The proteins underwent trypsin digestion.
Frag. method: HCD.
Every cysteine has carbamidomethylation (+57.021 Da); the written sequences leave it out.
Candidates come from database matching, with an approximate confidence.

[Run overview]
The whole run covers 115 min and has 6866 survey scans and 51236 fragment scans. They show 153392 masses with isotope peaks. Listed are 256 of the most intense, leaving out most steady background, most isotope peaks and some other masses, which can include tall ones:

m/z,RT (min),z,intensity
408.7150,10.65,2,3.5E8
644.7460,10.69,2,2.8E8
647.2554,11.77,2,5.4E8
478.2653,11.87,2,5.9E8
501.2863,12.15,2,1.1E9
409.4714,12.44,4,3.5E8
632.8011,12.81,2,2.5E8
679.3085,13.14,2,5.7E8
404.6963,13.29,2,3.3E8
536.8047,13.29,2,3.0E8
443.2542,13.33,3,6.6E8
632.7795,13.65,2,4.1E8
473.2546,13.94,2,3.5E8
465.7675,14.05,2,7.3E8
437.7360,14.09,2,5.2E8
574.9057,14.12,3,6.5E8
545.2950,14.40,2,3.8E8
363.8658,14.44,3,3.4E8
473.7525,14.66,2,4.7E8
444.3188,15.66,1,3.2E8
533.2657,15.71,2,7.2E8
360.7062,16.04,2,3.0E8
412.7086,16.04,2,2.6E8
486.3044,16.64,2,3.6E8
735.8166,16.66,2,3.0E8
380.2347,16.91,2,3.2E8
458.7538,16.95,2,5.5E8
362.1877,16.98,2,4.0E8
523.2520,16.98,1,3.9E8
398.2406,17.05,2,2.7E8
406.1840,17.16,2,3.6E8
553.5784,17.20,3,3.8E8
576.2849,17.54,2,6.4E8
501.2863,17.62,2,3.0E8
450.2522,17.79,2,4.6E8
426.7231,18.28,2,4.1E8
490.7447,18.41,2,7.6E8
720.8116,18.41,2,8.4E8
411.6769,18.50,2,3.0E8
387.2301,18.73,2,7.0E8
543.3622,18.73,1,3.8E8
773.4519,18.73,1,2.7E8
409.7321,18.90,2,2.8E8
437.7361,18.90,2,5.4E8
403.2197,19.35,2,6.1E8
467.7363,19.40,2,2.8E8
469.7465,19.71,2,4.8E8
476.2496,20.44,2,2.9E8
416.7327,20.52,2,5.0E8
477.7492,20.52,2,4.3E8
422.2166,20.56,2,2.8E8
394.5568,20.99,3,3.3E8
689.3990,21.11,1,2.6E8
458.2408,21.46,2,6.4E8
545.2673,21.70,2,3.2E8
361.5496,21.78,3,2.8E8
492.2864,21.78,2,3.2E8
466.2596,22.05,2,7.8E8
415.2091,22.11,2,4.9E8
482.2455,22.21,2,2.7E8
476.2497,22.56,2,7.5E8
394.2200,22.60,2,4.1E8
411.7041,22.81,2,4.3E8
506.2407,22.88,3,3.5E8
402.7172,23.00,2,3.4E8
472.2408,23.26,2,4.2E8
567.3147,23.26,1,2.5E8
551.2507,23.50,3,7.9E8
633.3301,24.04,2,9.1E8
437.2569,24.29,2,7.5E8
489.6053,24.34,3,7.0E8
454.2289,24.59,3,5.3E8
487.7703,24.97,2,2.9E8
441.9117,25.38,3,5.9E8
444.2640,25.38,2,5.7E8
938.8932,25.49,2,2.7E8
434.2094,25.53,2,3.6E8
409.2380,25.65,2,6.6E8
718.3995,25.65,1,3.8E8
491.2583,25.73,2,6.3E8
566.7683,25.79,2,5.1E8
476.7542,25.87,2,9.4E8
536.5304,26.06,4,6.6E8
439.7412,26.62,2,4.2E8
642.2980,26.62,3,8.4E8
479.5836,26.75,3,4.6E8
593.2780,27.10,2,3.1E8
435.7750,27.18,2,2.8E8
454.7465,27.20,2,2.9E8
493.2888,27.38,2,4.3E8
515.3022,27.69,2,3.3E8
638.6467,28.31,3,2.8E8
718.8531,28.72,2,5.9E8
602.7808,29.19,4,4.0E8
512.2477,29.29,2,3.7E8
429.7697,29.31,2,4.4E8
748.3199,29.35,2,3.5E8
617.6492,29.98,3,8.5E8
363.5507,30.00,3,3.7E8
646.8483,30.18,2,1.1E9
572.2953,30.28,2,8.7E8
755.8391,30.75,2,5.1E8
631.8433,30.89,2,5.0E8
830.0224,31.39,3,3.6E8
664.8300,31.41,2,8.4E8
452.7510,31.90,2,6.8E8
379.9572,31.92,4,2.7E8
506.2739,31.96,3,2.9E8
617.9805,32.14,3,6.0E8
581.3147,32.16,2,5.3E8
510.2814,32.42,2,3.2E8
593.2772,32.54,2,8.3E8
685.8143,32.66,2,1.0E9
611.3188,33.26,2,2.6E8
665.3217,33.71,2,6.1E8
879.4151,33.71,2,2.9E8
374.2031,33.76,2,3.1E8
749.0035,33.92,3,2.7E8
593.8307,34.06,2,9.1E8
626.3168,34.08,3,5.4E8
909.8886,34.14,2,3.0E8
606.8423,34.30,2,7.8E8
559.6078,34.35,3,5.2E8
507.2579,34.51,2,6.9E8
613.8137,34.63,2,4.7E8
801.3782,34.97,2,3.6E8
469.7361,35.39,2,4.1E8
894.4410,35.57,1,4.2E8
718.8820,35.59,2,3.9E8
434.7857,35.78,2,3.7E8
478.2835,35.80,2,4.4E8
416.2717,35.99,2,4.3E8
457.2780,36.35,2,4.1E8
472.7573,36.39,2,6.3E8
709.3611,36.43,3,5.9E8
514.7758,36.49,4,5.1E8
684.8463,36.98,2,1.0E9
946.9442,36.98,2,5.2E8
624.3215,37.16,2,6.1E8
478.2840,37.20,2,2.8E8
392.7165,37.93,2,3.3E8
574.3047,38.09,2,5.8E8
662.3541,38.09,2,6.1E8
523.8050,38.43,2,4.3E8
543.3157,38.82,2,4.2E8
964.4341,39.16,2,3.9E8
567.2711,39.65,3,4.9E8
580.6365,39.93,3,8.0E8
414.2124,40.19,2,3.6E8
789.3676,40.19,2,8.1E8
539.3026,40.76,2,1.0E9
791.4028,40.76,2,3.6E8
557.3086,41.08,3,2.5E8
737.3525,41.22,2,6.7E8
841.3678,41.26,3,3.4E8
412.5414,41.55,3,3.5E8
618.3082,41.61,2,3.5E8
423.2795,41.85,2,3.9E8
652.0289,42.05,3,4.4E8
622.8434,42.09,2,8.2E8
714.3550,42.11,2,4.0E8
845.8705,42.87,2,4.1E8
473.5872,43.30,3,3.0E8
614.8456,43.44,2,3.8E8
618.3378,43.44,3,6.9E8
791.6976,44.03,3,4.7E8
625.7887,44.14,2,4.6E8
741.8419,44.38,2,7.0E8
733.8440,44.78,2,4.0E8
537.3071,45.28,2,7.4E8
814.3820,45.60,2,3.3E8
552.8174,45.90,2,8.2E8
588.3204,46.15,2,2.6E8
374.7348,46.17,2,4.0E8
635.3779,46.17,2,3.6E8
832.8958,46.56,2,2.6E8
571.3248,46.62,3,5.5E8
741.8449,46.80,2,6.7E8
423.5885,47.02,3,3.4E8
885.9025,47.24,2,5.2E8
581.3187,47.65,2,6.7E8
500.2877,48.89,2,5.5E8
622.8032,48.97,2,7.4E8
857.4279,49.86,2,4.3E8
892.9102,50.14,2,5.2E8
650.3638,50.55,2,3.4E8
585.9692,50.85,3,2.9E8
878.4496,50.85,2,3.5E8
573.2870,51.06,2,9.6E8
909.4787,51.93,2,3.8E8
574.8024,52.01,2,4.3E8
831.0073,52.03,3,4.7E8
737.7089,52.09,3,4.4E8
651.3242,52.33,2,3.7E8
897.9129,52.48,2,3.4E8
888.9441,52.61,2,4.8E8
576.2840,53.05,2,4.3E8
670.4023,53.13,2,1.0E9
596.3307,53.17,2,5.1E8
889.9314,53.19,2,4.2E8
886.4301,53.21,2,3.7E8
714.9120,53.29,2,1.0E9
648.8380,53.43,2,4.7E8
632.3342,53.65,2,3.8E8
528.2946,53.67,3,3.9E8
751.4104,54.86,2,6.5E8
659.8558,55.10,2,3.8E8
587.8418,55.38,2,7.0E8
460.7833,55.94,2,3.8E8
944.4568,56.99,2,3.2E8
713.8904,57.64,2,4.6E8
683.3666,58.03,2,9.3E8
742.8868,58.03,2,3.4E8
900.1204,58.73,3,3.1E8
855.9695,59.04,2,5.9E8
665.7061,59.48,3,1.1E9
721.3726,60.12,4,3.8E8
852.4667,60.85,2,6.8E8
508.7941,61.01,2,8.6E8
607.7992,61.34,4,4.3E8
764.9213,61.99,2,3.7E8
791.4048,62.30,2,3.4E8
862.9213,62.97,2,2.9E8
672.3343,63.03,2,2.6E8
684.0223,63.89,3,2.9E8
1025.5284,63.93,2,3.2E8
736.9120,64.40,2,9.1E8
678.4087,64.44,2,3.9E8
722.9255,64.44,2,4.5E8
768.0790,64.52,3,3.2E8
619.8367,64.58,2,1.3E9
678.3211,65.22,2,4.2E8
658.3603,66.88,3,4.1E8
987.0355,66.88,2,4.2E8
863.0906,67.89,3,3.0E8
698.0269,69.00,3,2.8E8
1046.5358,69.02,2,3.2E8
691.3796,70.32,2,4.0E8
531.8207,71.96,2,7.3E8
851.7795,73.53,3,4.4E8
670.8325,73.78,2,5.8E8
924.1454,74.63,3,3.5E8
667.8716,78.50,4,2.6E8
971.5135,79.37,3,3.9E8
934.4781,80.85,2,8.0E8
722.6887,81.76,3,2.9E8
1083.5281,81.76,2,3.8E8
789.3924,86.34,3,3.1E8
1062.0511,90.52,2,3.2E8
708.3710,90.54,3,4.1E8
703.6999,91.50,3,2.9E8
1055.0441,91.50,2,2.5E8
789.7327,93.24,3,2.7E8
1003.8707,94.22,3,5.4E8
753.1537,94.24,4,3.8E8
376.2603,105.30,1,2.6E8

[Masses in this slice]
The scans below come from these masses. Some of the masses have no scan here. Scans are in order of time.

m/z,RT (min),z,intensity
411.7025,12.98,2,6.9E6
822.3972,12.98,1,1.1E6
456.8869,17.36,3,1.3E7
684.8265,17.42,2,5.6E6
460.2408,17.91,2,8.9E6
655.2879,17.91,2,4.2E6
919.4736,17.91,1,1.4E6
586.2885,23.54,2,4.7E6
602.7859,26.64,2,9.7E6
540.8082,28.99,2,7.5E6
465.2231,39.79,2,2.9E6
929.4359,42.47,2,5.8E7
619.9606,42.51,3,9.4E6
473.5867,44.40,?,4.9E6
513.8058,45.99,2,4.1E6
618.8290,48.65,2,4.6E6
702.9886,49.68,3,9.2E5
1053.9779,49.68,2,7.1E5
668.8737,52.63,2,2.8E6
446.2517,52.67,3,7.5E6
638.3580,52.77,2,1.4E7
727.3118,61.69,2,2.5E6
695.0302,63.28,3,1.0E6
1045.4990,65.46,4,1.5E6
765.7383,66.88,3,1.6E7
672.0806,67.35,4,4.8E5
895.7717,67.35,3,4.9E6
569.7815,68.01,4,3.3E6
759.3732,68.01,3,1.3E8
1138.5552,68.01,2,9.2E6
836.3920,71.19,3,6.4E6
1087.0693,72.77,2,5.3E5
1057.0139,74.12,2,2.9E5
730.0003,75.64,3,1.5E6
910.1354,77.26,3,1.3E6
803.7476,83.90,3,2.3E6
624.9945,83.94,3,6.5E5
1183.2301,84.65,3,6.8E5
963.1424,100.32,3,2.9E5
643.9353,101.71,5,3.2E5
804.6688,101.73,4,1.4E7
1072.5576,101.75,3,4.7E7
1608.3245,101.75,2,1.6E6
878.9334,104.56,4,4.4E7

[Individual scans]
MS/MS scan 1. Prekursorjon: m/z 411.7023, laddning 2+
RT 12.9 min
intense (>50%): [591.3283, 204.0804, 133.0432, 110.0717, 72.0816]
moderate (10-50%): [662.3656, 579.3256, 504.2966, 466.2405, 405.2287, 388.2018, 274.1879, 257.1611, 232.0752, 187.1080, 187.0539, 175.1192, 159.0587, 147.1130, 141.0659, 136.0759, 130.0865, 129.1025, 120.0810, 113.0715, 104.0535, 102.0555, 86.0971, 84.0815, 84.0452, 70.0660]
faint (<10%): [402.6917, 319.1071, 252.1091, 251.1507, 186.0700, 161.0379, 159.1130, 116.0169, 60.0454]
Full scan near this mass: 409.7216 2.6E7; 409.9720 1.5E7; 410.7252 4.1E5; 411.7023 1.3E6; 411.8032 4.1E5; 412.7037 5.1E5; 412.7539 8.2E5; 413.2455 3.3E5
Annotated peaks: y1+ at 175.1192; y2+ at 274.1879; y3+ at 405.2287; y4+ at 504.2966; y5+ at 591.3283; y6+ at 662.3656; b2+ at 232.0752; b3+ at 319.1071; y2-NH3+ at 257.1611; y3-NH3+ at 388.2018; a1+ at 133.0432; a2+ at 204.0804; int SV-CO at 159.1130; int SV at 187.1080; immonium S at 60.0454; immonium V at 72.0816; immonium M at 104.0535
Call: CASVMVR
ID confidence: almost certain

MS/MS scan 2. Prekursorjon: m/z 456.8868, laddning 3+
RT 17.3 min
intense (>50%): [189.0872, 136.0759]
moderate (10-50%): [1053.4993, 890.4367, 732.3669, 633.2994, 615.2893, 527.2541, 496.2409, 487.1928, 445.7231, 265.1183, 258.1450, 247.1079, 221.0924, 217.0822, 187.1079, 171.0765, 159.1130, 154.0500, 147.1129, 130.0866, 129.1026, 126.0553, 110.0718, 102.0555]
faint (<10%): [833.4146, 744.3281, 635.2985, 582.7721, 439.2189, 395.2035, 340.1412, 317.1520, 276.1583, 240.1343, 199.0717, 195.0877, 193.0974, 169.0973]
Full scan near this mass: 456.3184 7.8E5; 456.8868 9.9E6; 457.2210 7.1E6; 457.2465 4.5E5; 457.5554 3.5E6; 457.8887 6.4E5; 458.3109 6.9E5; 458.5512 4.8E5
Annotated peaks: y1+ at 147.1129; y2+ at 276.1583; y3+ at 439.2189; y4+ at 496.2409; y5+ at 633.2994; y5++ at 317.1520; y6+ at 732.3669; y7+ at 833.4146; y8+ at 890.4367; y8++ at 445.7231; y9+ at 1053.4993; y9++ at 527.2541; b2+ at 187.1079; y1-H2O+ at 129.1026; y1-NH3+ at 130.0866; y2-H2O+ at 258.1450; y5-H2O+ at 615.2893; y10-H2O++ at 582.7721; b2-H2O+ at 169.0973; a2+ at 159.1130; int SE-CO at 189.0872; int YG-CO at 193.0974; int HG at 195.0877; int SE-H2O at 199.0717; int SE at 217.0822; int YG at 221.0924; int GTVH at 395.2035; int HGYE at 487.1928; immonium E at 102.0555; immonium H at 110.0718; immonium Y at 136.0759
Call: VSEYGTVHGYEK
ID confidence: almost certain

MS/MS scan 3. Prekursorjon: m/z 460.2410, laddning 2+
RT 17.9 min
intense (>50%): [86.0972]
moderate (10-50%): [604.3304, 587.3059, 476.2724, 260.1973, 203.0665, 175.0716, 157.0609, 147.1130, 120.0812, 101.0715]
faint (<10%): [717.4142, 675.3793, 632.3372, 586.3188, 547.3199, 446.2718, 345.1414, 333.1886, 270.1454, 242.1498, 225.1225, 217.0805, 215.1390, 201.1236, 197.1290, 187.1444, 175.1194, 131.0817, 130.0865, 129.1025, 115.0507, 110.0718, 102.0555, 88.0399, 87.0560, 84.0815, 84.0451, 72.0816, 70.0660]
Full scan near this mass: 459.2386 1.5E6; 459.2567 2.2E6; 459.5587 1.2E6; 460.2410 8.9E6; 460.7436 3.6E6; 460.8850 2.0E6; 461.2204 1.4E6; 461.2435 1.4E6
Annotated peaks: y1+ at 147.1130; y2+ at 260.1973; y4+ at 476.2724; y5+ at 604.3304; y6+ at 717.4142; b2+ at 203.0665; y1-H2O+ at 129.1025; y1-NH3+ at 130.0865; y5-H2O+ at 586.3188; y5-NH3+ at 587.3059; a2+ at 175.0716; int SE at 217.0805; int IQ at 242.1498; int QSE at 345.1414; immonium E-H2O at 84.0451; immonium K-NH3 at 84.0815; immonium L/I at 86.0972; immonium D at 88.0399; immonium Q at 101.0715; immonium E at 102.0555
Call: SDIQSEIK
ID confidence: almost certain
Likely co-fragmented peptide: ELQTLASR [z=2] - y1+ at 175.1194; y3+ at 333.1886; y4+ at 446.2718; y5+ at 547.3199; y6+ at 675.3793

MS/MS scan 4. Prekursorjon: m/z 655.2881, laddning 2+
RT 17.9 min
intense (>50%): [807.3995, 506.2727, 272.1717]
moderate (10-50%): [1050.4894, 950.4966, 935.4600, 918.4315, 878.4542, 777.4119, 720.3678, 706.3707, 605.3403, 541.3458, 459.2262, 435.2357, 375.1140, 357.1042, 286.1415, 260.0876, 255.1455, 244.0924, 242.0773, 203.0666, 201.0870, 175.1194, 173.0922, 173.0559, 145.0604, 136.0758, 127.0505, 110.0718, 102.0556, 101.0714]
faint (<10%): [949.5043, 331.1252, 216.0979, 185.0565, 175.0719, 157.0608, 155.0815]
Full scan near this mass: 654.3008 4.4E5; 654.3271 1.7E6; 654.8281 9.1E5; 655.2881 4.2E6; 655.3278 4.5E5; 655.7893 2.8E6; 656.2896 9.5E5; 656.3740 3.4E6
Annotated peaks: y1+ at 175.1194; y2+ at 272.1717; y3+ at 435.2357; y4+ at 506.2727; y5+ at 605.3403; y6+ at 720.3678; y7+ at 807.3995; y8+ at 935.4600; y9+ at 1050.4894; b2+ at 173.0559; b3+ at 260.0876; b4+ at 375.1140; y2-NH3+ at 255.1455; y8-NH3+ at 918.4315; y8-H2O++ at 459.2262; b3-H2O+ at 242.0773; b4-H2O+ at 357.1042; a2+ at 145.0604; int DS-CO at 175.0719; int DS-H2O at 185.0565; int DS at 203.0666; int QS at 216.0979; int DQ at 244.0924; int DVA at 286.1415; int SDQ at 331.1252; immonium Q at 101.0714; immonium Y at 136.0758
Call: GDSDQSDVAYPR
ID confidence: almost certain

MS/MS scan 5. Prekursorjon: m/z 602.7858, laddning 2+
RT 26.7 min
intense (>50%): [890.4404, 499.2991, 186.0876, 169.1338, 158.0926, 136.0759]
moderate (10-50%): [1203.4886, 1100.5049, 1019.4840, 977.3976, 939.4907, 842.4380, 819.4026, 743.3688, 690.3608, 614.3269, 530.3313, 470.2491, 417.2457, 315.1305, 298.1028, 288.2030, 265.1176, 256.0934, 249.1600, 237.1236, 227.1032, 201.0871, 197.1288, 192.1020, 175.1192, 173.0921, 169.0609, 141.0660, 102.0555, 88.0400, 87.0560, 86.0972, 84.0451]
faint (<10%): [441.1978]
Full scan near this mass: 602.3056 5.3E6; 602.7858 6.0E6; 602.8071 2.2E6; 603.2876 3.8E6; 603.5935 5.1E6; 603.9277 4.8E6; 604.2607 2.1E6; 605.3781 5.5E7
Annotated peaks: y1+ at 175.1192; y2+ at 288.2030; y3+ at 417.2457; y4+ at 530.3313; y5+ at 690.3608; y6+ at 819.4026; y7+ at 890.4404; y8+ at 1019.4840; b2+ at 186.0876; b3+ at 315.1305; b2-NH3+ at 169.0609; b3-NH3+ at 298.1028; a1+ at 87.0560; a2+ at 158.0926; int AE-CO at 173.0921; int AE at 201.0871; immonium E-H2O at 84.0451; immonium L/I at 86.0972; immonium E at 102.0555
Call: NAEAECIELR
ID confidence: almost certain
Likely co-fragmented peptide: YTPVEDPNLR [z=2] - b2+ at 265.1176; y4+ at 499.2991; y5+ at 614.3269; y6+ at 743.3688; y7+ at 842.4380; y8+ at 939.4907

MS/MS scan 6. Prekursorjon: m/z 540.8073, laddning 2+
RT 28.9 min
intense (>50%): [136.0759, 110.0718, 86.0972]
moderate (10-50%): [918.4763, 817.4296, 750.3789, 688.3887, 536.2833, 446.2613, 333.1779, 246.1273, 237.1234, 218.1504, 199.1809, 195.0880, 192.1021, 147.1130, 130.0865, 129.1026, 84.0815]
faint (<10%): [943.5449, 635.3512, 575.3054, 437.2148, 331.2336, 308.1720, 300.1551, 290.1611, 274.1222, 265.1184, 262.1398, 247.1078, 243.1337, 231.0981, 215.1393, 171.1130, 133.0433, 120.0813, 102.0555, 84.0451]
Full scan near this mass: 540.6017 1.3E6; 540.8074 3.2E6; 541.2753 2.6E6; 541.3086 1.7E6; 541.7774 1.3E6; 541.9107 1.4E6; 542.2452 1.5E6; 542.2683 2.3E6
Annotated peaks: y1+ at 147.1130; y2+ at 218.1504; y3+ at 331.2336; y4+ at 446.2613; y9+ at 943.5449; b2+ at 195.0880; b3+ at 308.1720; b4+ at 437.2148; b5+ at 536.2833; b6+ at 635.3512; b7+ at 750.3789; y1-H2O+ at 129.1026; y1-NH3+ at 130.0865; b3-H2O+ at 290.1611; int GI at 171.1130; int IE-CO at 215.1393; int IE at 243.1337; int GIE at 300.1551; immonium E-H2O at 84.0451; immonium K-NH3 at 84.0815; immonium L/I at 86.0972; immonium E at 102.0555; immonium H at 110.0718
Call: HGIEVVDIAK
ID confidence: almost certain

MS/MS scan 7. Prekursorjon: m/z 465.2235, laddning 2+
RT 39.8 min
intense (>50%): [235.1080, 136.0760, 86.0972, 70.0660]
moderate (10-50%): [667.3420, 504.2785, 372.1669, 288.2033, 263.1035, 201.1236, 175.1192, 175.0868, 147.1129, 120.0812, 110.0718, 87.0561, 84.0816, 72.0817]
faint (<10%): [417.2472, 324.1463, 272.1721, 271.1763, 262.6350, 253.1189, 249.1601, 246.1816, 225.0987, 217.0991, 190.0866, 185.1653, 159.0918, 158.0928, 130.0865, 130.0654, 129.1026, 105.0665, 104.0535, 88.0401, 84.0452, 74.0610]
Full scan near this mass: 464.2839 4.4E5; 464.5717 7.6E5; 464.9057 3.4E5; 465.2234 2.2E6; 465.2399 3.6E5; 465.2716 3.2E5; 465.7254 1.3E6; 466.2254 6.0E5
Annotated peaks: y1+ at 175.1192; y2+ at 288.2033; y3+ at 417.2472; y4+ at 504.2785; y5+ at 667.3420; b2+ at 263.1035; y1-NH3+ at 158.0928; y2-NH3+ at 271.1763; a1+ at 88.0401; a2+ at 235.1080; immonium E-H2O at 84.0452; immonium L/I at 86.0972; immonium F at 120.0812; immonium Y at 136.0760
Call: DFYSEIR
ID confidence: almost certain

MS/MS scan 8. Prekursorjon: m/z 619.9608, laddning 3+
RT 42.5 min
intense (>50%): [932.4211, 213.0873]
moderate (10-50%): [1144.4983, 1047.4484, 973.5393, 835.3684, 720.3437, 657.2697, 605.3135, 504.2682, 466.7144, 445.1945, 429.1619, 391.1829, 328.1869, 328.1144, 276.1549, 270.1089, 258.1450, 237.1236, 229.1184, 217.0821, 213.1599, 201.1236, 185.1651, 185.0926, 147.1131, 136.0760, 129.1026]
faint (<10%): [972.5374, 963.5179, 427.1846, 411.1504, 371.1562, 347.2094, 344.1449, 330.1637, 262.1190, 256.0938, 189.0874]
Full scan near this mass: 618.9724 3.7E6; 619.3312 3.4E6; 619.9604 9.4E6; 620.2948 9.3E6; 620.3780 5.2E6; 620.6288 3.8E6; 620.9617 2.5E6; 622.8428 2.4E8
Annotated peaks: y1+ at 147.1131; y2+ at 276.1549; y3+ at 391.1829; y4+ at 504.2682; y5+ at 605.3135; y6+ at 720.3437; y7+ at 835.3684; y8+ at 932.4211; y8++ at 466.7144; y9+ at 1047.4484; y10+ at 1144.4983; b2+ at 213.1599; b3+ at 328.1869; y1-H2O+ at 129.1026; y2-H2O+ at 258.1450; a2+ at 185.1651; int PD-CO at 185.0926; int DT-CO at 189.0874; int DI-CO at 201.1236; int PD at 213.0873; int DT at 217.0821; int DI at 229.1184; int GPD at 270.1089; int DPD at 328.1144; int IDT at 330.1637; int DID at 344.1449; int DTGP at 371.1562; int PDDT at 429.1619; int DIDT at 445.1945; int PDDTLD at 657.2697
Call: IVDIDTGPDPDDTLDEK
ID confidence: almost certain

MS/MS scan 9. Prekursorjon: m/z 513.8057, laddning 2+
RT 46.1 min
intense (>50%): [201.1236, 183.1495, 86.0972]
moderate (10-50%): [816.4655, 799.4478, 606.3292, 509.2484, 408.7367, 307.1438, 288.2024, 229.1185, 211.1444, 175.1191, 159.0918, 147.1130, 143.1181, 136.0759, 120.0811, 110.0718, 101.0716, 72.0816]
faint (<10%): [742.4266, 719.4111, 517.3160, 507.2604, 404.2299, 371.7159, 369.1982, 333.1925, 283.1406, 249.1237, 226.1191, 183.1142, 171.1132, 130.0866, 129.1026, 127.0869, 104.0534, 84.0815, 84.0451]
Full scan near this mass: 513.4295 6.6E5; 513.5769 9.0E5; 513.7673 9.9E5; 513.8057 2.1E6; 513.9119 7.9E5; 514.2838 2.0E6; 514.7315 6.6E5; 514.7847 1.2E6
Annotated peaks: y1+ at 147.1130; y2+ at 307.1438; y4+ at 507.2604; y5+ at 606.3292; y6+ at 719.4111; y7+ at 816.4655; y7++ at 408.7367; b2+ at 211.1444; y1-H2O+ at 129.1026; y1-NH3+ at 130.0866; a2+ at 183.1495; int SL-H2O at 183.1142; int SL at 201.1236; immonium V at 72.0816; immonium K-NH3 at 84.0815; immonium L/I at 86.0972
Call: PLPLVSLCK
ID confidence: almost certain

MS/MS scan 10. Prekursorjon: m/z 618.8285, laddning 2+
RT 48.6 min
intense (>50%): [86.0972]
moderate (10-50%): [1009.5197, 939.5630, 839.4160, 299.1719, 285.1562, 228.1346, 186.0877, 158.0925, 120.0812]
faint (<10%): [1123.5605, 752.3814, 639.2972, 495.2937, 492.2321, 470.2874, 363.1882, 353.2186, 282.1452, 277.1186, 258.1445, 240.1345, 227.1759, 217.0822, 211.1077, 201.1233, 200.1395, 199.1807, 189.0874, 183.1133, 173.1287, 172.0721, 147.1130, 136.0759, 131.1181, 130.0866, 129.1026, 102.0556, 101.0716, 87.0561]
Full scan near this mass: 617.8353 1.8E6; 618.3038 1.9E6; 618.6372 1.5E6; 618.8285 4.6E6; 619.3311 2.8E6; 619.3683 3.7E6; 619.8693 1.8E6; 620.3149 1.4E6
Annotated peaks: y1+ at 147.1130; y3+ at 363.1882; y4+ at 492.2321; y5+ at 639.2972; y6+ at 752.3814; y7+ at 839.4160; y9+ at 1009.5197; y10+ at 1123.5605; b2+ at 228.1346; b3+ at 285.1562; y1-H2O+ at 129.1026; y1-NH3+ at 130.0866; y2-H2O+ at 258.1445; b2-NH3+ at 211.1077; a2+ at 200.1395; int NG at 172.0721; int IS-CO at 173.1287; int IS-H2O at 183.1133; int ES-CO at 189.0874; int IS at 201.1233; int ES at 217.0822; int FE at 277.1186; immonium L/I at 86.0972; immonium N at 87.0561; immonium E at 102.0556; immonium F at 120.0812
Call: INGISIFESEK
ID confidence: almost certain

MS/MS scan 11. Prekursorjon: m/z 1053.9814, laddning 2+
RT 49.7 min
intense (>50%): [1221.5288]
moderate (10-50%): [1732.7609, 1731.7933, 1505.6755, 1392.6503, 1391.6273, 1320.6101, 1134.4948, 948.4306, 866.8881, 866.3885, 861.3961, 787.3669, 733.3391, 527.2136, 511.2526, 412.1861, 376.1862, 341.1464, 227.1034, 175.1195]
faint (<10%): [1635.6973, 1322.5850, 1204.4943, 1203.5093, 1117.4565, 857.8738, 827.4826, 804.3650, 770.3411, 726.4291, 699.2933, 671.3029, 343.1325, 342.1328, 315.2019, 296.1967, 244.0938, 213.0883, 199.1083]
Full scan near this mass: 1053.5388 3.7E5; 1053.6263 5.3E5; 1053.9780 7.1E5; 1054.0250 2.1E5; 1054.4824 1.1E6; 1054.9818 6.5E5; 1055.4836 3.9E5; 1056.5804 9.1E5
Annotated peaks: y1+ at 175.1195; y6+ at 733.3391; y8+ at 861.3961; y9+ at 948.4306; y11+ at 1134.4948; y12+ at 1221.5288; y13+ at 1320.6101; y14+ at 1391.6273; y15+ at 1505.6755; y17++ at 866.3885; b3+ at 376.1862; b7+ at 787.3669; y11-NH3+ at 1117.4565; y12-H2O+ at 1203.5093; y12-NH3+ at 1204.4943; y17-NH3++ at 857.8738; b6-NH3+ at 699.2933; b7-NH3+ at 770.3411; int PE-CO at 199.1083; int DP at 213.0883; int PE at 227.1034; int EN at 244.0938; int PEN at 341.1464; int DPE at 342.1328; int PENA at 412.1861; int PENAV at 511.2526; y17++ 13C at 866.8881
Call: LFDPENAVSGESGAGNNWSR
ID confidence: almost certain

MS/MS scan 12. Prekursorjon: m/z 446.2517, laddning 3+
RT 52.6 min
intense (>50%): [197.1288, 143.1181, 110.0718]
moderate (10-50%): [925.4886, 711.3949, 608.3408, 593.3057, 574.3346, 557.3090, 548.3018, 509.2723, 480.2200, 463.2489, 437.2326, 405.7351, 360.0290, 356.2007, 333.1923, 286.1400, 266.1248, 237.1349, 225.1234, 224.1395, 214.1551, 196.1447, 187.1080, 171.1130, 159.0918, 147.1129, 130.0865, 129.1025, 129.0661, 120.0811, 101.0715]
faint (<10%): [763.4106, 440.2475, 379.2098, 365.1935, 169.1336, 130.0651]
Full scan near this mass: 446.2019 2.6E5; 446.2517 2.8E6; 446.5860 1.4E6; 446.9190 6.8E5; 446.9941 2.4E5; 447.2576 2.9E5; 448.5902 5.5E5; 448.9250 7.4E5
Annotated peaks: y1+ at 147.1129; y2+ at 333.1923; y4+ at 574.3346; y5+ at 711.3949; y5++ at 356.2007; y6++ at 405.7351; y7+ at 925.4886; y7++ at 463.2489; y9++ at 548.3018; b7+ at 763.4106; y1-H2O+ at 129.1025; y1-NH3+ at 130.0865; y4-NH3+ at 557.3090; b2-H2O+ at 224.1395; b2-NH3+ at 225.1234; b5-H2O+ at 509.2723; b6-H2O+ at 608.3408; b8-H2O++ at 437.2326; a1+ at 101.0715; a2+ at 214.1551; precursor-H2O+++ at 440.2475; int IG-CO at 143.1181; int IG at 171.1130; int VH at 237.1349; int HQ at 266.1248; int GLD at 286.1400; int VHQ at 365.1935; int HQL at 379.2098; int DVHQ at 480.2200; immonium H at 110.0718; immonium W at 159.0918
Call: QIGLDVHQLWK
ID confidence: almost certain

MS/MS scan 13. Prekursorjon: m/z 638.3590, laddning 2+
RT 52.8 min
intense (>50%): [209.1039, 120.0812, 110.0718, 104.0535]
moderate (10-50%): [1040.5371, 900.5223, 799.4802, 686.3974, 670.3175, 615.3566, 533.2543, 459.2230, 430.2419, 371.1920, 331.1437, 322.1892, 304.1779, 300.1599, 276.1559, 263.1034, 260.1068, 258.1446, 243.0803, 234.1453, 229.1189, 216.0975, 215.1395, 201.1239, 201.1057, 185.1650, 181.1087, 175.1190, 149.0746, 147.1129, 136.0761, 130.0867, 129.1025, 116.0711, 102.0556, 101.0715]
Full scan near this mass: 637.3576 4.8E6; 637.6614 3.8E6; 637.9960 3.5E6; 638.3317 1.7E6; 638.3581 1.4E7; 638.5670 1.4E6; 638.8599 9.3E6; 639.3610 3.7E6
Annotated peaks: y1+ at 175.1190; y4+ at 430.2419; y6+ at 615.3566; y7+ at 686.3974; y8+ at 799.4802; y9+ at 900.5223; b2+ at 263.1034; b4-H2O+ at 459.2230; immonium F at 120.0812
Call: FDITIAGKPTGR
ID confidence: almost certain

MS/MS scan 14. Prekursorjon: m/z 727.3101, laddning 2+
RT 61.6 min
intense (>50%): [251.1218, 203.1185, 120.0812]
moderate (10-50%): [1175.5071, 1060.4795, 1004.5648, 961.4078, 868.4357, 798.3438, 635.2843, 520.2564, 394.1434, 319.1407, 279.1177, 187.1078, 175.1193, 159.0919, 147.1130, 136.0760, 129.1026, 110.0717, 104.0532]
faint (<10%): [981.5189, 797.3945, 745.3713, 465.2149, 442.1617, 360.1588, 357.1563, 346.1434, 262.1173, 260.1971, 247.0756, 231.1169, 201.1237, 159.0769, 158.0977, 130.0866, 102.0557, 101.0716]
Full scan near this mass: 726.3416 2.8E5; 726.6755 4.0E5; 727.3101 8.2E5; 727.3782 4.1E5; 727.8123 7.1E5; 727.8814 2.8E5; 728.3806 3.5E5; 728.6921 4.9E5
Annotated peaks: y1+ at 175.1193; y4+ at 520.2564; y5+ at 635.2843; y6+ at 798.3438; y7+ at 961.4078; y8+ at 1060.4795; y9+ at 1175.5071; b2+ at 279.1177; b3+ at 394.1434; a2+ at 251.1218; int VM at 231.1169; int MD at 247.0756; int MDV at 346.1434; int YYD at 442.1617; immonium M at 104.0532; immonium F at 120.0812; immonium Y at 136.0760
Call: FMDVYYDVMDR
ID confidence: almost certain

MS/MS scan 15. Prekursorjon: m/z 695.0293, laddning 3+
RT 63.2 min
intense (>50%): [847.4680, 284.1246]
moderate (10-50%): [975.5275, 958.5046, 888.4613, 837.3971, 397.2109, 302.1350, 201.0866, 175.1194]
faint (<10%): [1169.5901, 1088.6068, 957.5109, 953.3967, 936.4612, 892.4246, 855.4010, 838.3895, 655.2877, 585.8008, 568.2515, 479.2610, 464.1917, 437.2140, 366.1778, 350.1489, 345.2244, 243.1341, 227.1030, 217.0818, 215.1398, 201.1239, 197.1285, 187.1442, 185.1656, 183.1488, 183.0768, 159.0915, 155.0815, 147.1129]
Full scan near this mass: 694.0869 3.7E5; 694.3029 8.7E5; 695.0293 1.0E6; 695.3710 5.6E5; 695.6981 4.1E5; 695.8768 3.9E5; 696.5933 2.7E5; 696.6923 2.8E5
Annotated peaks: y1+ at 147.1129; y8+ at 888.4613; b3+ at 366.1778; b4+ at 437.2140; b5+ at 568.2515; b6+ at 655.2877; b8+ at 855.4010; y18-H2O++ at 975.5275; b8-H2O+ at 837.3971; b9-H2O+ at 936.4612; a2+ at 201.1239
Call: DLHAMSLSVQLPNGQTLMK
ID confidence: highly likely

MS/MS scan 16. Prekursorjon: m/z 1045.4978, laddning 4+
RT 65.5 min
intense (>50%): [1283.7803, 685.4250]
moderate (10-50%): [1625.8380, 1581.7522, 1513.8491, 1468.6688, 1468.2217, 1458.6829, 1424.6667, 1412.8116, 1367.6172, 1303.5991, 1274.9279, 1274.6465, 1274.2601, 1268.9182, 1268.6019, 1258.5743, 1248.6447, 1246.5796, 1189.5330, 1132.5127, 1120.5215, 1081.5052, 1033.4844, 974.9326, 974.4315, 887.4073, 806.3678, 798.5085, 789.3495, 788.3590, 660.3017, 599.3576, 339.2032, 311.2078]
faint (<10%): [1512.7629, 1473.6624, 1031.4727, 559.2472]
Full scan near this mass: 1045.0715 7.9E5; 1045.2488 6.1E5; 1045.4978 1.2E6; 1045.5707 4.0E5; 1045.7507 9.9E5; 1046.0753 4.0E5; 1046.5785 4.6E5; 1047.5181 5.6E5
Annotated peaks: y11+ at 1033.4844; y12+ at 1120.5215; y15+ at 1473.6624; y17++ at 887.4073; y19++ at 974.4315; y21++ at 1081.5052; y23++ at 1189.5330; y26++ at 1367.6172; y36+++ at 1274.2601; y28-H2O++ at 1458.6829; b4-H2O+ at 339.2032; y19++ 13C at 974.9326
Call: AATLPTEFGQNLSLENLDTTISSHYSEHSTTESGTAGGPR isolated at M+2
ID confidence: about even
Close rivals: AATLPTEFGQN(+0.98)LSLENLDTTISSHYSEHSTTESGTAGGPR isolated at M+1, less likely; AATLPTEFGQNLSLEN(+0.98)LDTTISSHYSEHSTTESGTAGGPR isolated at M+1, less likely

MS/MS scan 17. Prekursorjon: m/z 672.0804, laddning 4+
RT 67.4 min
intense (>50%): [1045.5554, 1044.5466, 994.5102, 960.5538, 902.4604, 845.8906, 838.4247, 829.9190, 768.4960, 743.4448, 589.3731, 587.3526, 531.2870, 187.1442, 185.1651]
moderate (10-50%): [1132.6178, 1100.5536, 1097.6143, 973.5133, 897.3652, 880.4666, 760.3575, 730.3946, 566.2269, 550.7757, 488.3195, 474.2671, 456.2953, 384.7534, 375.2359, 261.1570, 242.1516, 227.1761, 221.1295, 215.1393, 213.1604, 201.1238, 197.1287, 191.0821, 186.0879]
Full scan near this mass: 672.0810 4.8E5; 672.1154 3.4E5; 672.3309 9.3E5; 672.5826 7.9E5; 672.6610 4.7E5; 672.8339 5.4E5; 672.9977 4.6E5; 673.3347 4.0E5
Annotated peaks: y3+ at 375.2359; y4+ at 488.3195; y5+ at 589.3731; y9+ at 960.5538; y10+ at 1097.6143; y13++ at 730.3946; y15++ at 838.4247; b3+ at 186.0879; b9+ at 897.3652; y15-NH3++ at 829.9190
Call: GAGYTFGQDISETFNHSNGLTLISR
ID confidence: highly likely

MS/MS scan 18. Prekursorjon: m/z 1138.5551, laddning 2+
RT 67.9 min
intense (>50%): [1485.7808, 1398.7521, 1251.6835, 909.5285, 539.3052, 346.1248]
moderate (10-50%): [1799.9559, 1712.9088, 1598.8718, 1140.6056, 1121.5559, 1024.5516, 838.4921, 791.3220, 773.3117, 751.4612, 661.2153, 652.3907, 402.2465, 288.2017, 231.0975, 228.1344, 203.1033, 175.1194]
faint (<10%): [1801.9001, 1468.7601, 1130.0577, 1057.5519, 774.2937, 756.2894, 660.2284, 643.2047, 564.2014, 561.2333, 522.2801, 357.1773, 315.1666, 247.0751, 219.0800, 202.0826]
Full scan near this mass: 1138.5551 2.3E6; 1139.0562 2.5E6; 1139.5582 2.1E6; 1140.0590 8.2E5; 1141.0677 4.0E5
Annotated peaks: y1+ at 175.1194; y2+ at 288.2017; y3+ at 402.2465; y4+ at 539.3052; y5+ at 652.3907; y6+ at 751.4612; y7+ at 838.4921; y8+ at 909.5285; y9+ at 1024.5516; y11+ at 1251.6835; y12+ at 1398.7521; y13+ at 1485.7808; y14+ at 1598.8718; y15+ at 1712.9088; y16+ at 1799.9559; b2+ at 231.0975; b3+ at 346.1248; b5+ at 564.2014; b7+ at 791.3220; y4-NH3+ at 522.2801; y13-NH3+ at 1468.7601; b6-H2O+ at 660.2284; b6-NH3+ at 661.2153; b7-H2O+ at 773.3117; b7-NH3+ at 774.2937; a2+ at 203.1033; int SN at 202.0826; int MS at 219.0800; int NL at 228.1344; int DM at 247.0751; int SNL at 315.1666
Call: TEDMSNLSFLNDASVLHNLR
ID confidence: almost certain

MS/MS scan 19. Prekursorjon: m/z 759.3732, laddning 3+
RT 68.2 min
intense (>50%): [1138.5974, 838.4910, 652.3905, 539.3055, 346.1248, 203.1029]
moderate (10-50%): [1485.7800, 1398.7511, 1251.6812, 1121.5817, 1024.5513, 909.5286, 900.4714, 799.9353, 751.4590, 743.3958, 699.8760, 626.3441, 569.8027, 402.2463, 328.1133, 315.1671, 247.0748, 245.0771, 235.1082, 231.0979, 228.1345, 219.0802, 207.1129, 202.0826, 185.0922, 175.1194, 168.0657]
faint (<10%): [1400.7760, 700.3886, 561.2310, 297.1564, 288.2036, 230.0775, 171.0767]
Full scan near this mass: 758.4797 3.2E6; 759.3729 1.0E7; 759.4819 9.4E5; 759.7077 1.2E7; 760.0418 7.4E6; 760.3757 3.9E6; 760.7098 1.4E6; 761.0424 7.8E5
The same neutral mass as scan 18, in a different charge state and at about the same time. Recurring here: that scan's y5+, y6+, y7+, y8+, y9+, y11+, y12+ and y13+.
Annotated peaks: y1+ at 175.1194; y2+ at 288.2036; y3+ at 402.2463; y4+ at 539.3055; y5+ at 652.3905; y6+ at 751.4590; y7+ at 838.4910; y8+ at 909.5286; y9+ at 1024.5513; y10+ at 1138.5974; y10++ at 569.8027; y11+ at 1251.6812; y11++ at 626.3441; y12+ at 1398.7511; y12++ at 699.8760; y13+ at 1485.7800; y13++ at 743.3958; y14++ at 799.9353; y16++ at 900.4714; b2+ at 231.0979; b3+ at 346.1248; y10-NH3+ at 1121.5817; b3-H2O+ at 328.1133; a2+ at 203.1029; int SN at 202.0826; int SF-CO at 207.1129; int MS at 219.0802; int NL at 228.1345; int ND at 230.0775; int SF at 235.1082; int ED at 245.0771; int DM at 247.0748; int SNL-H2O at 297.1564; int SNL at 315.1671
Call: TEDMSNLSFLNDASVLHNLR
ID confidence: almost certain

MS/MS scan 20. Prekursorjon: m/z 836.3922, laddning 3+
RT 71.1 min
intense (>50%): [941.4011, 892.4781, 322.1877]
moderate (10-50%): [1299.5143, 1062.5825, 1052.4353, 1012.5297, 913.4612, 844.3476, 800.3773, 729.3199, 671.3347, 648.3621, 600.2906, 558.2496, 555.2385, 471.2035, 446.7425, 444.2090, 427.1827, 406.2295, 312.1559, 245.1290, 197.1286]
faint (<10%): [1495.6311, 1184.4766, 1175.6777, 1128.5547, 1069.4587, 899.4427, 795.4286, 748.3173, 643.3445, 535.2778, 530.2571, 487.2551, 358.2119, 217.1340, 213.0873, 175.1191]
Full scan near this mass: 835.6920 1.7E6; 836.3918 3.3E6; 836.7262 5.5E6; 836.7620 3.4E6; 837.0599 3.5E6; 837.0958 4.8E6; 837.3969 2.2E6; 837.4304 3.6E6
Annotated peaks: y1+ at 175.1191; y2+ at 322.1877; y5+ at 729.3199; y6+ at 844.3476; y7+ at 941.4011; y7++ at 471.2035; y8+ at 1069.4587; y9+ at 1184.4766; y10+ at 1299.5143; y12+ at 1495.6311; y12++ at 748.3173; b4+ at 558.2496; b5+ at 671.3347; b6+ at 800.3773; b7+ at 913.4612; b8+ at 1012.5297; y8-NH3+ at 1052.4353; a4+ at 530.2571; int VP at 197.1286; int PD at 213.0873; int PVD at 312.1559; int PVDD at 427.1827; int PVDDQ at 555.2385
Call: LCFHLELVPVDDQPDEYDFR
ID confidence: almost certain

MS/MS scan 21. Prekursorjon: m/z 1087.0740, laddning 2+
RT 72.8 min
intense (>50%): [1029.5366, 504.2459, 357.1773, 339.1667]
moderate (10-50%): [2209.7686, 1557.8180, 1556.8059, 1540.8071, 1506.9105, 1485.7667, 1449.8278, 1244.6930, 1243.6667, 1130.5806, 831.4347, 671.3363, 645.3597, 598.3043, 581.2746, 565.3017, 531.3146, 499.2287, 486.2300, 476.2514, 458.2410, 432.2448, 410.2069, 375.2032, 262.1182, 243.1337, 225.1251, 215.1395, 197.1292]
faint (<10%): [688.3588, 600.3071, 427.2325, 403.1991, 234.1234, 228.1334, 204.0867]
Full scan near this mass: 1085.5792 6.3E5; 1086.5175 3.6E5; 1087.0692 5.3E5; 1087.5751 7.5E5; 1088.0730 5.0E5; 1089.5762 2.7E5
Annotated peaks: y4+ at 432.2448; y5+ at 531.3146; y6+ at 645.3597; y7+ at 831.4347; y9+ at 1029.5366; y10+ at 1130.5806; y11+ at 1243.6667; y13+ at 1485.7667; y14+ at 1556.8059; b2+ at 243.1337; b3+ at 357.1773; b4+ at 504.2459; b2-H2O+ at 225.1251; b3-H2O+ at 339.1667; b4-H2O+ at 486.2300; b5-NH3+ at 600.3071; b6-NH3+ at 671.3363; a2+ at 215.1395; a4+ at 476.2514; int IN at 228.1334; int NF-CO at 234.1234; int NF at 262.1182; int INF at 375.2032; int IANQ at 427.2325; int PTWN at 499.2287; y14+ 13C at 1557.8180
Call: EINFIANQLTPTWNVGLDK
ID confidence: almost certain

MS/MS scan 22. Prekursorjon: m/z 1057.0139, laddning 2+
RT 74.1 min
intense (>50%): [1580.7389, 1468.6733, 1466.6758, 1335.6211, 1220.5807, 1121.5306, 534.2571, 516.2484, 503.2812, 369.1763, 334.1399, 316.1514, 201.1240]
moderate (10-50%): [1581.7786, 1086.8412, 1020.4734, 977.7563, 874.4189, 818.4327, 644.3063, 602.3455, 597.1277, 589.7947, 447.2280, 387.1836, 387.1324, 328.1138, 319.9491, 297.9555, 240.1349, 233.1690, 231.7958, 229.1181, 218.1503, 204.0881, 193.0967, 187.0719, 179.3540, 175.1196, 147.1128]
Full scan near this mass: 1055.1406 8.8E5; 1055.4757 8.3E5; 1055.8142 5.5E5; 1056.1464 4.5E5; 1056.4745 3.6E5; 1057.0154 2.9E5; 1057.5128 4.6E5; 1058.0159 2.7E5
Annotated peaks: y1+ at 147.1128; y2+ at 218.1503; y5+ at 503.2812; y6+ at 602.3455; y8+ at 818.4327; y10+ at 1020.4734; y11+ at 1121.5306; y12+ at 1220.5807; y13+ at 1335.6211; y14+ at 1466.6758; b2+ at 201.1240; b3+ at 316.1514; b4+ at 387.1836; b5+ at 534.2571; b4-H2O+ at 369.1763; b5-H2O+ at 516.2484; int DA at 187.0719; int LD at 229.1181; int DAF at 334.1399
Call: SLDAFLMDVTSDESVGEVAK
ID confidence: highly likely

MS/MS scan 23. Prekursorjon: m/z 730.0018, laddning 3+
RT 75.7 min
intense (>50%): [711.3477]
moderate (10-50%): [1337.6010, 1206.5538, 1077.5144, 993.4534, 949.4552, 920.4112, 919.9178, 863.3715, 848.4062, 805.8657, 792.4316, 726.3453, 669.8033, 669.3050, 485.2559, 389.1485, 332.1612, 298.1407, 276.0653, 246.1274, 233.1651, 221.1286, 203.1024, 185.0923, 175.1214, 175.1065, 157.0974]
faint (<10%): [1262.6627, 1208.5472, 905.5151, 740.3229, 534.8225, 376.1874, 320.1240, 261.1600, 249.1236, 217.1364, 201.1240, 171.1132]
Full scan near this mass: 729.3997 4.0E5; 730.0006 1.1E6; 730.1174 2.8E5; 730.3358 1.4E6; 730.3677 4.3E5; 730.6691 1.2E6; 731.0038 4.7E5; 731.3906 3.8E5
Annotated peaks: y1+ at 175.1214; y3+ at 485.2559; y5+ at 711.3477; y6+ at 848.4062; y7+ at 949.4552; y8+ at 1077.5144; y9+ at 1206.5538; y10+ at 1337.6010; y10++ at 669.3050; y12++ at 805.8657; y13++ at 863.3715; y14++ at 919.9178; y15++ at 993.4534; b2+ at 203.1024; b2-H2O+ at 185.0923; b3-H2O+ at 332.1612; a2+ at 175.1065; int TF-CO at 221.1286; int FL-CO at 233.1651; int TF at 249.1236; int FL at 261.1600; int DC at 276.0653; int FLD at 376.1874; int LDC at 389.1485; y10++ 13C at 669.8033; y14++ 13C at 920.4112
Call: TTFLDCLMEQTHPEFYR
ID confidence: almost certain

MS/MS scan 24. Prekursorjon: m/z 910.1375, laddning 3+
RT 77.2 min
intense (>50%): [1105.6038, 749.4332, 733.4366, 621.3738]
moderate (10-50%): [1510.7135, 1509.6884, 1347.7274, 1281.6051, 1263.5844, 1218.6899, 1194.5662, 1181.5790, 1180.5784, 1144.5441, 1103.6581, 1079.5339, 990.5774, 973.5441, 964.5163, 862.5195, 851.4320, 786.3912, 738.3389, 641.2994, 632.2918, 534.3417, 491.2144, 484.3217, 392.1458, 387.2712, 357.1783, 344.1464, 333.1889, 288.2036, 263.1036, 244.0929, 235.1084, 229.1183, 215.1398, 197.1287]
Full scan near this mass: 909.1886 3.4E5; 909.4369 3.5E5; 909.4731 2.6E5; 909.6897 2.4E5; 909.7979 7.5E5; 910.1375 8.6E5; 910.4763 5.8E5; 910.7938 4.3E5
Annotated peaks: y2+ at 288.2036; y3+ at 387.2712; y4+ at 534.3417; y5+ at 621.3738; y6+ at 749.4332; y7+ at 862.5195; y8+ at 990.5774; y9+ at 1105.6038; y10+ at 1218.6899; y11+ at 1347.7274; b7+ at 738.3389; b8+ at 851.4320; b9+ at 964.5163; b10+ at 1079.5339; b11+ at 1194.5662; b12+ at 1281.6051; b12++ at 641.2994; b14+ at 1509.6884; y8-NH3+ at 973.5441; b12-H2O+ at 1263.5844; b12-H2O++ at 632.2918; int ID at 229.1183; int SF at 235.1084; int DQ at 244.0929; int IDD at 344.1464; int IDQ at 357.1783
Call: IVSHDEGLIDDSVEIDQIQSFVLR isolated at M+1
ID confidence: almost certain

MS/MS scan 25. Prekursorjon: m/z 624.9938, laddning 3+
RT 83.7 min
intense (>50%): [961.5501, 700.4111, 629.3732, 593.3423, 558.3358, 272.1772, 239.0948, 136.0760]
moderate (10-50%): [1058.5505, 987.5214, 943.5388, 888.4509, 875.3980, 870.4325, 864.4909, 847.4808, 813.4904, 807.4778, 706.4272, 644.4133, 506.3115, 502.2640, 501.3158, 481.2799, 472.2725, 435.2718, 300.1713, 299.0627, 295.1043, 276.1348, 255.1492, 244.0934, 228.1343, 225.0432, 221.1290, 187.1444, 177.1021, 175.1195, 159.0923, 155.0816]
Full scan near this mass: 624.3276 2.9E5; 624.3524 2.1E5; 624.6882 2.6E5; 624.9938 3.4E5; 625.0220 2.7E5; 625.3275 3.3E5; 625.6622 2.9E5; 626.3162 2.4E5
Annotated peaks: y1+ at 175.1195; y3+ at 435.2718; y4+ at 506.3115; y5+ at 593.3423; y6+ at 706.4272; y7+ at 807.4778; y8+ at 864.4909; y9+ at 961.5501; y9++ at 481.2799; b2+ at 300.1713; y8-NH3+ at 847.4808; y9-H2O+ at 943.5388; y9-H2O++ at 472.2725; a2+ at 272.1772; int PG at 155.0816; immonium Y at 136.0760; immonium W at 159.0923
Call: WITFGGSYPGTLSALFR
ID confidence: almost certain
Likely co-fragmented peptide: IPSFGIDGTVALAAGLNVR [z=3] - y4+ at 501.3158; b5+ at 502.2640; y5+ at 558.3358; y6+ at 629.3732; y7+ at 700.4111; b9+ at 888.4509; b10+ at 987.5214; b11+ at 1058.5505

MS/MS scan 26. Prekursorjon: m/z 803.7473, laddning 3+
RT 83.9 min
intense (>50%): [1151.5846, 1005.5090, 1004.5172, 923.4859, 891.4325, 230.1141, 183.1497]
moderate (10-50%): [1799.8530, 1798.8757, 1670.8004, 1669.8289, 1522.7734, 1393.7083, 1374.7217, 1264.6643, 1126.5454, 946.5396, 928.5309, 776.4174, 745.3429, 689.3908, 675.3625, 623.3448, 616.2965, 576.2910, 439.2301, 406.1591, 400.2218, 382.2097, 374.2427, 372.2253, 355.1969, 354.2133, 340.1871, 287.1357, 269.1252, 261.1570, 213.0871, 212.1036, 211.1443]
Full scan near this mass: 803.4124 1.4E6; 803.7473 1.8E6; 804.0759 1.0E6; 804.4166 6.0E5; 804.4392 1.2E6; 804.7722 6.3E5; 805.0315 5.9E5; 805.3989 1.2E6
Annotated peaks: no ion series assigned
Call: unknown

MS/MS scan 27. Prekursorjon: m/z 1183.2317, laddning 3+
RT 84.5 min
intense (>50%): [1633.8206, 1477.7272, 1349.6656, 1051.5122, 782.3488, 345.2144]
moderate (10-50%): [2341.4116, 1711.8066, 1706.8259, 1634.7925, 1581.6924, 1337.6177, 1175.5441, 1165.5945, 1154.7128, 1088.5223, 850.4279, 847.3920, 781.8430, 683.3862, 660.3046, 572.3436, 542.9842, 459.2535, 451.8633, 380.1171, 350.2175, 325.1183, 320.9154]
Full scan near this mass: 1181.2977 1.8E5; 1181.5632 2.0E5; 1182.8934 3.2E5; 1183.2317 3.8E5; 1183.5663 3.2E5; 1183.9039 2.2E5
Annotated peaks: y3+ at 345.2144; y4+ at 459.2535; y5+ at 572.3436; y7+ at 850.4279; y9+ at 1051.5122; y12+ at 1349.6656; y13+ at 1477.7272; y15+ at 1633.8206; b3+ at 350.2175; b6+ at 683.3862; b12+ at 1337.6177; b16+ at 1711.8066; b12-H2O++ at 660.3046; b16-H2O++ at 847.3920
Call: HVLFSVSDSDSYSSSLMAGVQNAINSYDLNPTK isolated at M+1
ID confidence: highly likely

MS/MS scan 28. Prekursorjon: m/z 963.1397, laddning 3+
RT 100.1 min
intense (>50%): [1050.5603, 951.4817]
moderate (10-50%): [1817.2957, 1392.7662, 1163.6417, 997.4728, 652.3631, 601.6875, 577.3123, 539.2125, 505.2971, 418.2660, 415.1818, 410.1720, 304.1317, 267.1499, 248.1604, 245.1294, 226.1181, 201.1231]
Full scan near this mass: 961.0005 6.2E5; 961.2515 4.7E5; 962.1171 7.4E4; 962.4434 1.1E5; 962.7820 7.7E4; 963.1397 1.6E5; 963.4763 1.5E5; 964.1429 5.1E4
Annotated peaks: y2+ at 248.1604; y4+ at 418.2660; y5+ at 505.2971; y6+ at 652.3631; y9+ at 951.4817; y10+ at 1050.5603; y11+ at 1163.6417; b3+ at 410.1720; b4+ at 539.2125; y4-NH3++ at 201.1231; a2+ at 267.1499; int DEVA at 415.1818
Call: FFDEVASETDNQLDILVNNAFSAVTK
ID confidence: highly likely

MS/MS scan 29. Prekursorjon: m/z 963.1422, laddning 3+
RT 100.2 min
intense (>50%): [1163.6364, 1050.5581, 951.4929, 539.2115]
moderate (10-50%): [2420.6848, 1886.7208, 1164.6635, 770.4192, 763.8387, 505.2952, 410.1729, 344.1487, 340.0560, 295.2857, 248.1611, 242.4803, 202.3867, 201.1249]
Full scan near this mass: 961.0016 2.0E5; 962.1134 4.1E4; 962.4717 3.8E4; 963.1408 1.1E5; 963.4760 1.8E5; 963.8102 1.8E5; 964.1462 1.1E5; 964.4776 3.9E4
The same precursor as scan 28 and at about the same time. The peaks in common include scan 28's b3+, b4+, y2+, y5+, y9+, y10+ and y11+.
Annotated peaks: y2+ at 248.1611; y5+ at 505.2952; y9+ at 951.4929; y10+ at 1050.5581; y11+ at 1163.6364; b3+ at 410.1729; b4+ at 539.2115; y4-NH3++ at 201.1249
Call: FFDEVASETDNQLDILVNNAFSAVTK
ID confidence: highly likely

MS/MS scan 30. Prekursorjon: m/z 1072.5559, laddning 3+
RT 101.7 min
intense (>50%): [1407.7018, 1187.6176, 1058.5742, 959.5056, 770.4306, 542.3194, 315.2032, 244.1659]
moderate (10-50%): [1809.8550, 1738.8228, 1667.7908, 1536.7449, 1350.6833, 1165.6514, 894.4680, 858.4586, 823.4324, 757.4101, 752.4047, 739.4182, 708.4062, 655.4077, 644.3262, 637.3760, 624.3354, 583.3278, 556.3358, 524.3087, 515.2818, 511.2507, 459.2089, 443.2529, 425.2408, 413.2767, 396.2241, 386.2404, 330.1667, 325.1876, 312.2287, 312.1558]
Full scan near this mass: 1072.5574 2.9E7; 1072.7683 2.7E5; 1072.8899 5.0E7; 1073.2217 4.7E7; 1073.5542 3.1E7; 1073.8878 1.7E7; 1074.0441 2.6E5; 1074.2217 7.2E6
Annotated peaks: y2+ at 244.1659; y3+ at 315.2032; y4+ at 386.2404; y5+ at 515.2818; y6+ at 644.3262; y7+ at 757.4101; y8+ at 858.4586; y9+ at 959.5056; y10+ at 1058.5742; y11+ at 1187.6176; y12+ at 1350.6833; y13+ at 1407.7018; y14+ at 1536.7449; y15+ at 1667.7908; y16+ at 1738.8228; y17+ at 1809.8550; b3+ at 312.2287; b4+ at 413.2767; b5+ at 542.3194; b6+ at 655.4077; b7+ at 770.4306; b11+ at 1165.6514; b5-H2O+ at 524.3087; int VTE-H2O at 312.1558; int PIN at 325.1876; int VTE at 330.1667; int PINA at 396.2241; int IVTE at 443.2529; int TEID at 459.2089
Call: VIVTEIDPINALQAAMEGYEVTTLEEAAPK
ID confidence: almost certain

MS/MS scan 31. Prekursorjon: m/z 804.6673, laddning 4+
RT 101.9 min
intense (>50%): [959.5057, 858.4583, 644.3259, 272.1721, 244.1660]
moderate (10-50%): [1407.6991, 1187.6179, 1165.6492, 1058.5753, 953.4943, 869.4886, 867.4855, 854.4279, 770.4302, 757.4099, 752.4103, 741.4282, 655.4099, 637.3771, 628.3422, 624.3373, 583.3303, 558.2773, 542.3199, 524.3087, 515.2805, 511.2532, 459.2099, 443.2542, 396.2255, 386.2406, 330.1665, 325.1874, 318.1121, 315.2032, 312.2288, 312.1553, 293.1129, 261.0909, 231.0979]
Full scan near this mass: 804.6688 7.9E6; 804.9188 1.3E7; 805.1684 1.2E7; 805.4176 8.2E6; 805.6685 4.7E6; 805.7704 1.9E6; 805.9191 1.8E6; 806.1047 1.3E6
The same neutral mass as scan 30, at another charge and at about the same time. The peaks in common include scan 30's y5+, y6+, y7+, y8+, y9+, y10+, y11+ and y13+.
Annotated peaks: y2+ at 244.1660; y3+ at 315.2032; y4+ at 386.2406; y5+ at 515.2805; y6+ at 644.3259; y7+ at 757.4099; y8+ at 858.4583; y9+ at 959.5057; y10+ at 1058.5753; y11+ at 1187.6179; y13+ at 1407.6991; b3+ at 312.2288; b5+ at 542.3199; b6+ at 655.4099; b7+ at 770.4302; b8+ at 867.4855; b11+ at 1165.6492; b5-H2O+ at 524.3087; int TE at 231.0979; int ME at 261.0909; int YE at 293.1129; int VTE-H2O at 312.1553; int MEG at 318.1121; int PIN at 325.1874; int VTE at 330.1665; int PINA at 396.2255; int IVTE at 443.2542; int TEID at 459.2099
Call: VIVTEIDPINALQAAMEGYEVTTLEEAAPK
ID confidence: almost certain

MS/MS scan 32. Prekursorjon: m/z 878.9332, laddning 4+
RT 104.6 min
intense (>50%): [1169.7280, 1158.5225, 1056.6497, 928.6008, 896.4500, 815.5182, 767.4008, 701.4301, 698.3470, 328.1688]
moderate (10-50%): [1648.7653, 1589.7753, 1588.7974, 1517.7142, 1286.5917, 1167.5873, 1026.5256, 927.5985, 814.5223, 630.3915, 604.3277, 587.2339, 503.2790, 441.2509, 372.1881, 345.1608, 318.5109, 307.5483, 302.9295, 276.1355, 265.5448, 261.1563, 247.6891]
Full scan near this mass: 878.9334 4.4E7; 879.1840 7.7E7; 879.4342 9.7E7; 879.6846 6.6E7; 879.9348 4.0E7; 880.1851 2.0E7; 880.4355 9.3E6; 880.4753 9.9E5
Annotated peaks: y2+ at 261.1563; y4+ at 503.2790; y5+ at 604.3277; y6+ at 767.4008; y7+ at 896.4500; y9+ at 1158.5225; y10+ at 1286.5917; y3-H2O+ at 372.1881; int PMV at 328.1688; int LPMV at 441.2509
Call: INAQGNVLSQWTLPMVLMTEQDFEYTLENK
ID confidence: about even

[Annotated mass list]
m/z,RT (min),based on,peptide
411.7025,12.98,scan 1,CASVMVR
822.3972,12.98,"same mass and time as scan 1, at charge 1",CASVMVR
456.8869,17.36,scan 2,VSEYGTVHGYEK
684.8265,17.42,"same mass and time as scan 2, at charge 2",VSEYGTVHGYEK
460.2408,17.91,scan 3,SDIQSEIK
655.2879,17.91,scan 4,GDSDQSDVAYPR
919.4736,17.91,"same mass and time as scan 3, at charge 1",SDIQSEIK
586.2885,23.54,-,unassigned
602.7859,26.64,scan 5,NAEAECIELR
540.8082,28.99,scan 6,HGIEVVDIAK
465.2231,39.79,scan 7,DFYSEIR
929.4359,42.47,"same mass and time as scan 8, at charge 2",IVDIDTGPDPDDTLDEK
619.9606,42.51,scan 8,IVDIDTGPDPDDTLDEK
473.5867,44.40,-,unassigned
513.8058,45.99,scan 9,PLPLVSLCK
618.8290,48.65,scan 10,INGISIFESEK
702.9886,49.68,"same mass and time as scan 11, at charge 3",LFDPENAVSGESGAGNNWSR
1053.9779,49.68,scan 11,LFDPENAVSGESGAGNNWSR
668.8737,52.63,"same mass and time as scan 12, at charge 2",QIGLDVHQLWK
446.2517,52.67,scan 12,QIGLDVHQLWK
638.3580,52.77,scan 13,FDITIAGKPTGR
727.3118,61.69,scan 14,FMDVYYDVMDR
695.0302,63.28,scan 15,DLHAMSLSVQLPNGQTLMK
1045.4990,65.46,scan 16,AATLPTEFGQNLSLENLDTTISSHYSEHSTTESGTAGGPR isolated at M+2 (only a guess)
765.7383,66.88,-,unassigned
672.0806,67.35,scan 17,GAGYTFGQDISETFNHSNGLTLISR
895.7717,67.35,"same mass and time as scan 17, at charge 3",GAGYTFGQDISETFNHSNGLTLISR
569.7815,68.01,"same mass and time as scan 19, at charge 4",TEDMSNLSFLNDASVLHNLR
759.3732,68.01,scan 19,TEDMSNLSFLNDASVLHNLR
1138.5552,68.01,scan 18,TEDMSNLSFLNDASVLHNLR
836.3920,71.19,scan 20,LCFHLELVPVDDQPDEYDFR
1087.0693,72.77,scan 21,EINFIANQLTPTWNVGLDK
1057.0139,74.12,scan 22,SLDAFLMDVTSDESVGEVAK
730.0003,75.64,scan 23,TTFLDCLMEQTHPEFYR
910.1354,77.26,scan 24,IVSHDEGLIDDSVEIDQIQSFVLR isolated at M+1
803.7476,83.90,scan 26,unassigned
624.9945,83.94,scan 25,WITFGGSYPGTLSALFR
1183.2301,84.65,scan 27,HVLFSVSDSDSYSSSLMAGVQNAINSYDLNPTK isolated at M+1
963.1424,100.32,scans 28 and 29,FFDEVASETDNQLDILVNNAFSAVTK
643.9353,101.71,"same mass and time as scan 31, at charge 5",VIVTEIDPINALQAAMEGYEVTTLEEAAPK
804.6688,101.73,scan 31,VIVTEIDPINALQAAMEGYEVTTLEEAAPK
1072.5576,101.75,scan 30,VIVTEIDPINALQAAMEGYEVTTLEEAAPK
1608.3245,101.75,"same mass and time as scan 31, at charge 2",VIVTEIDPINALQAAMEGYEVTTLEEAAPK
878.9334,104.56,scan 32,INAQGNVLSQWTLPMVLMTEQDFEYTLENK (uncertain)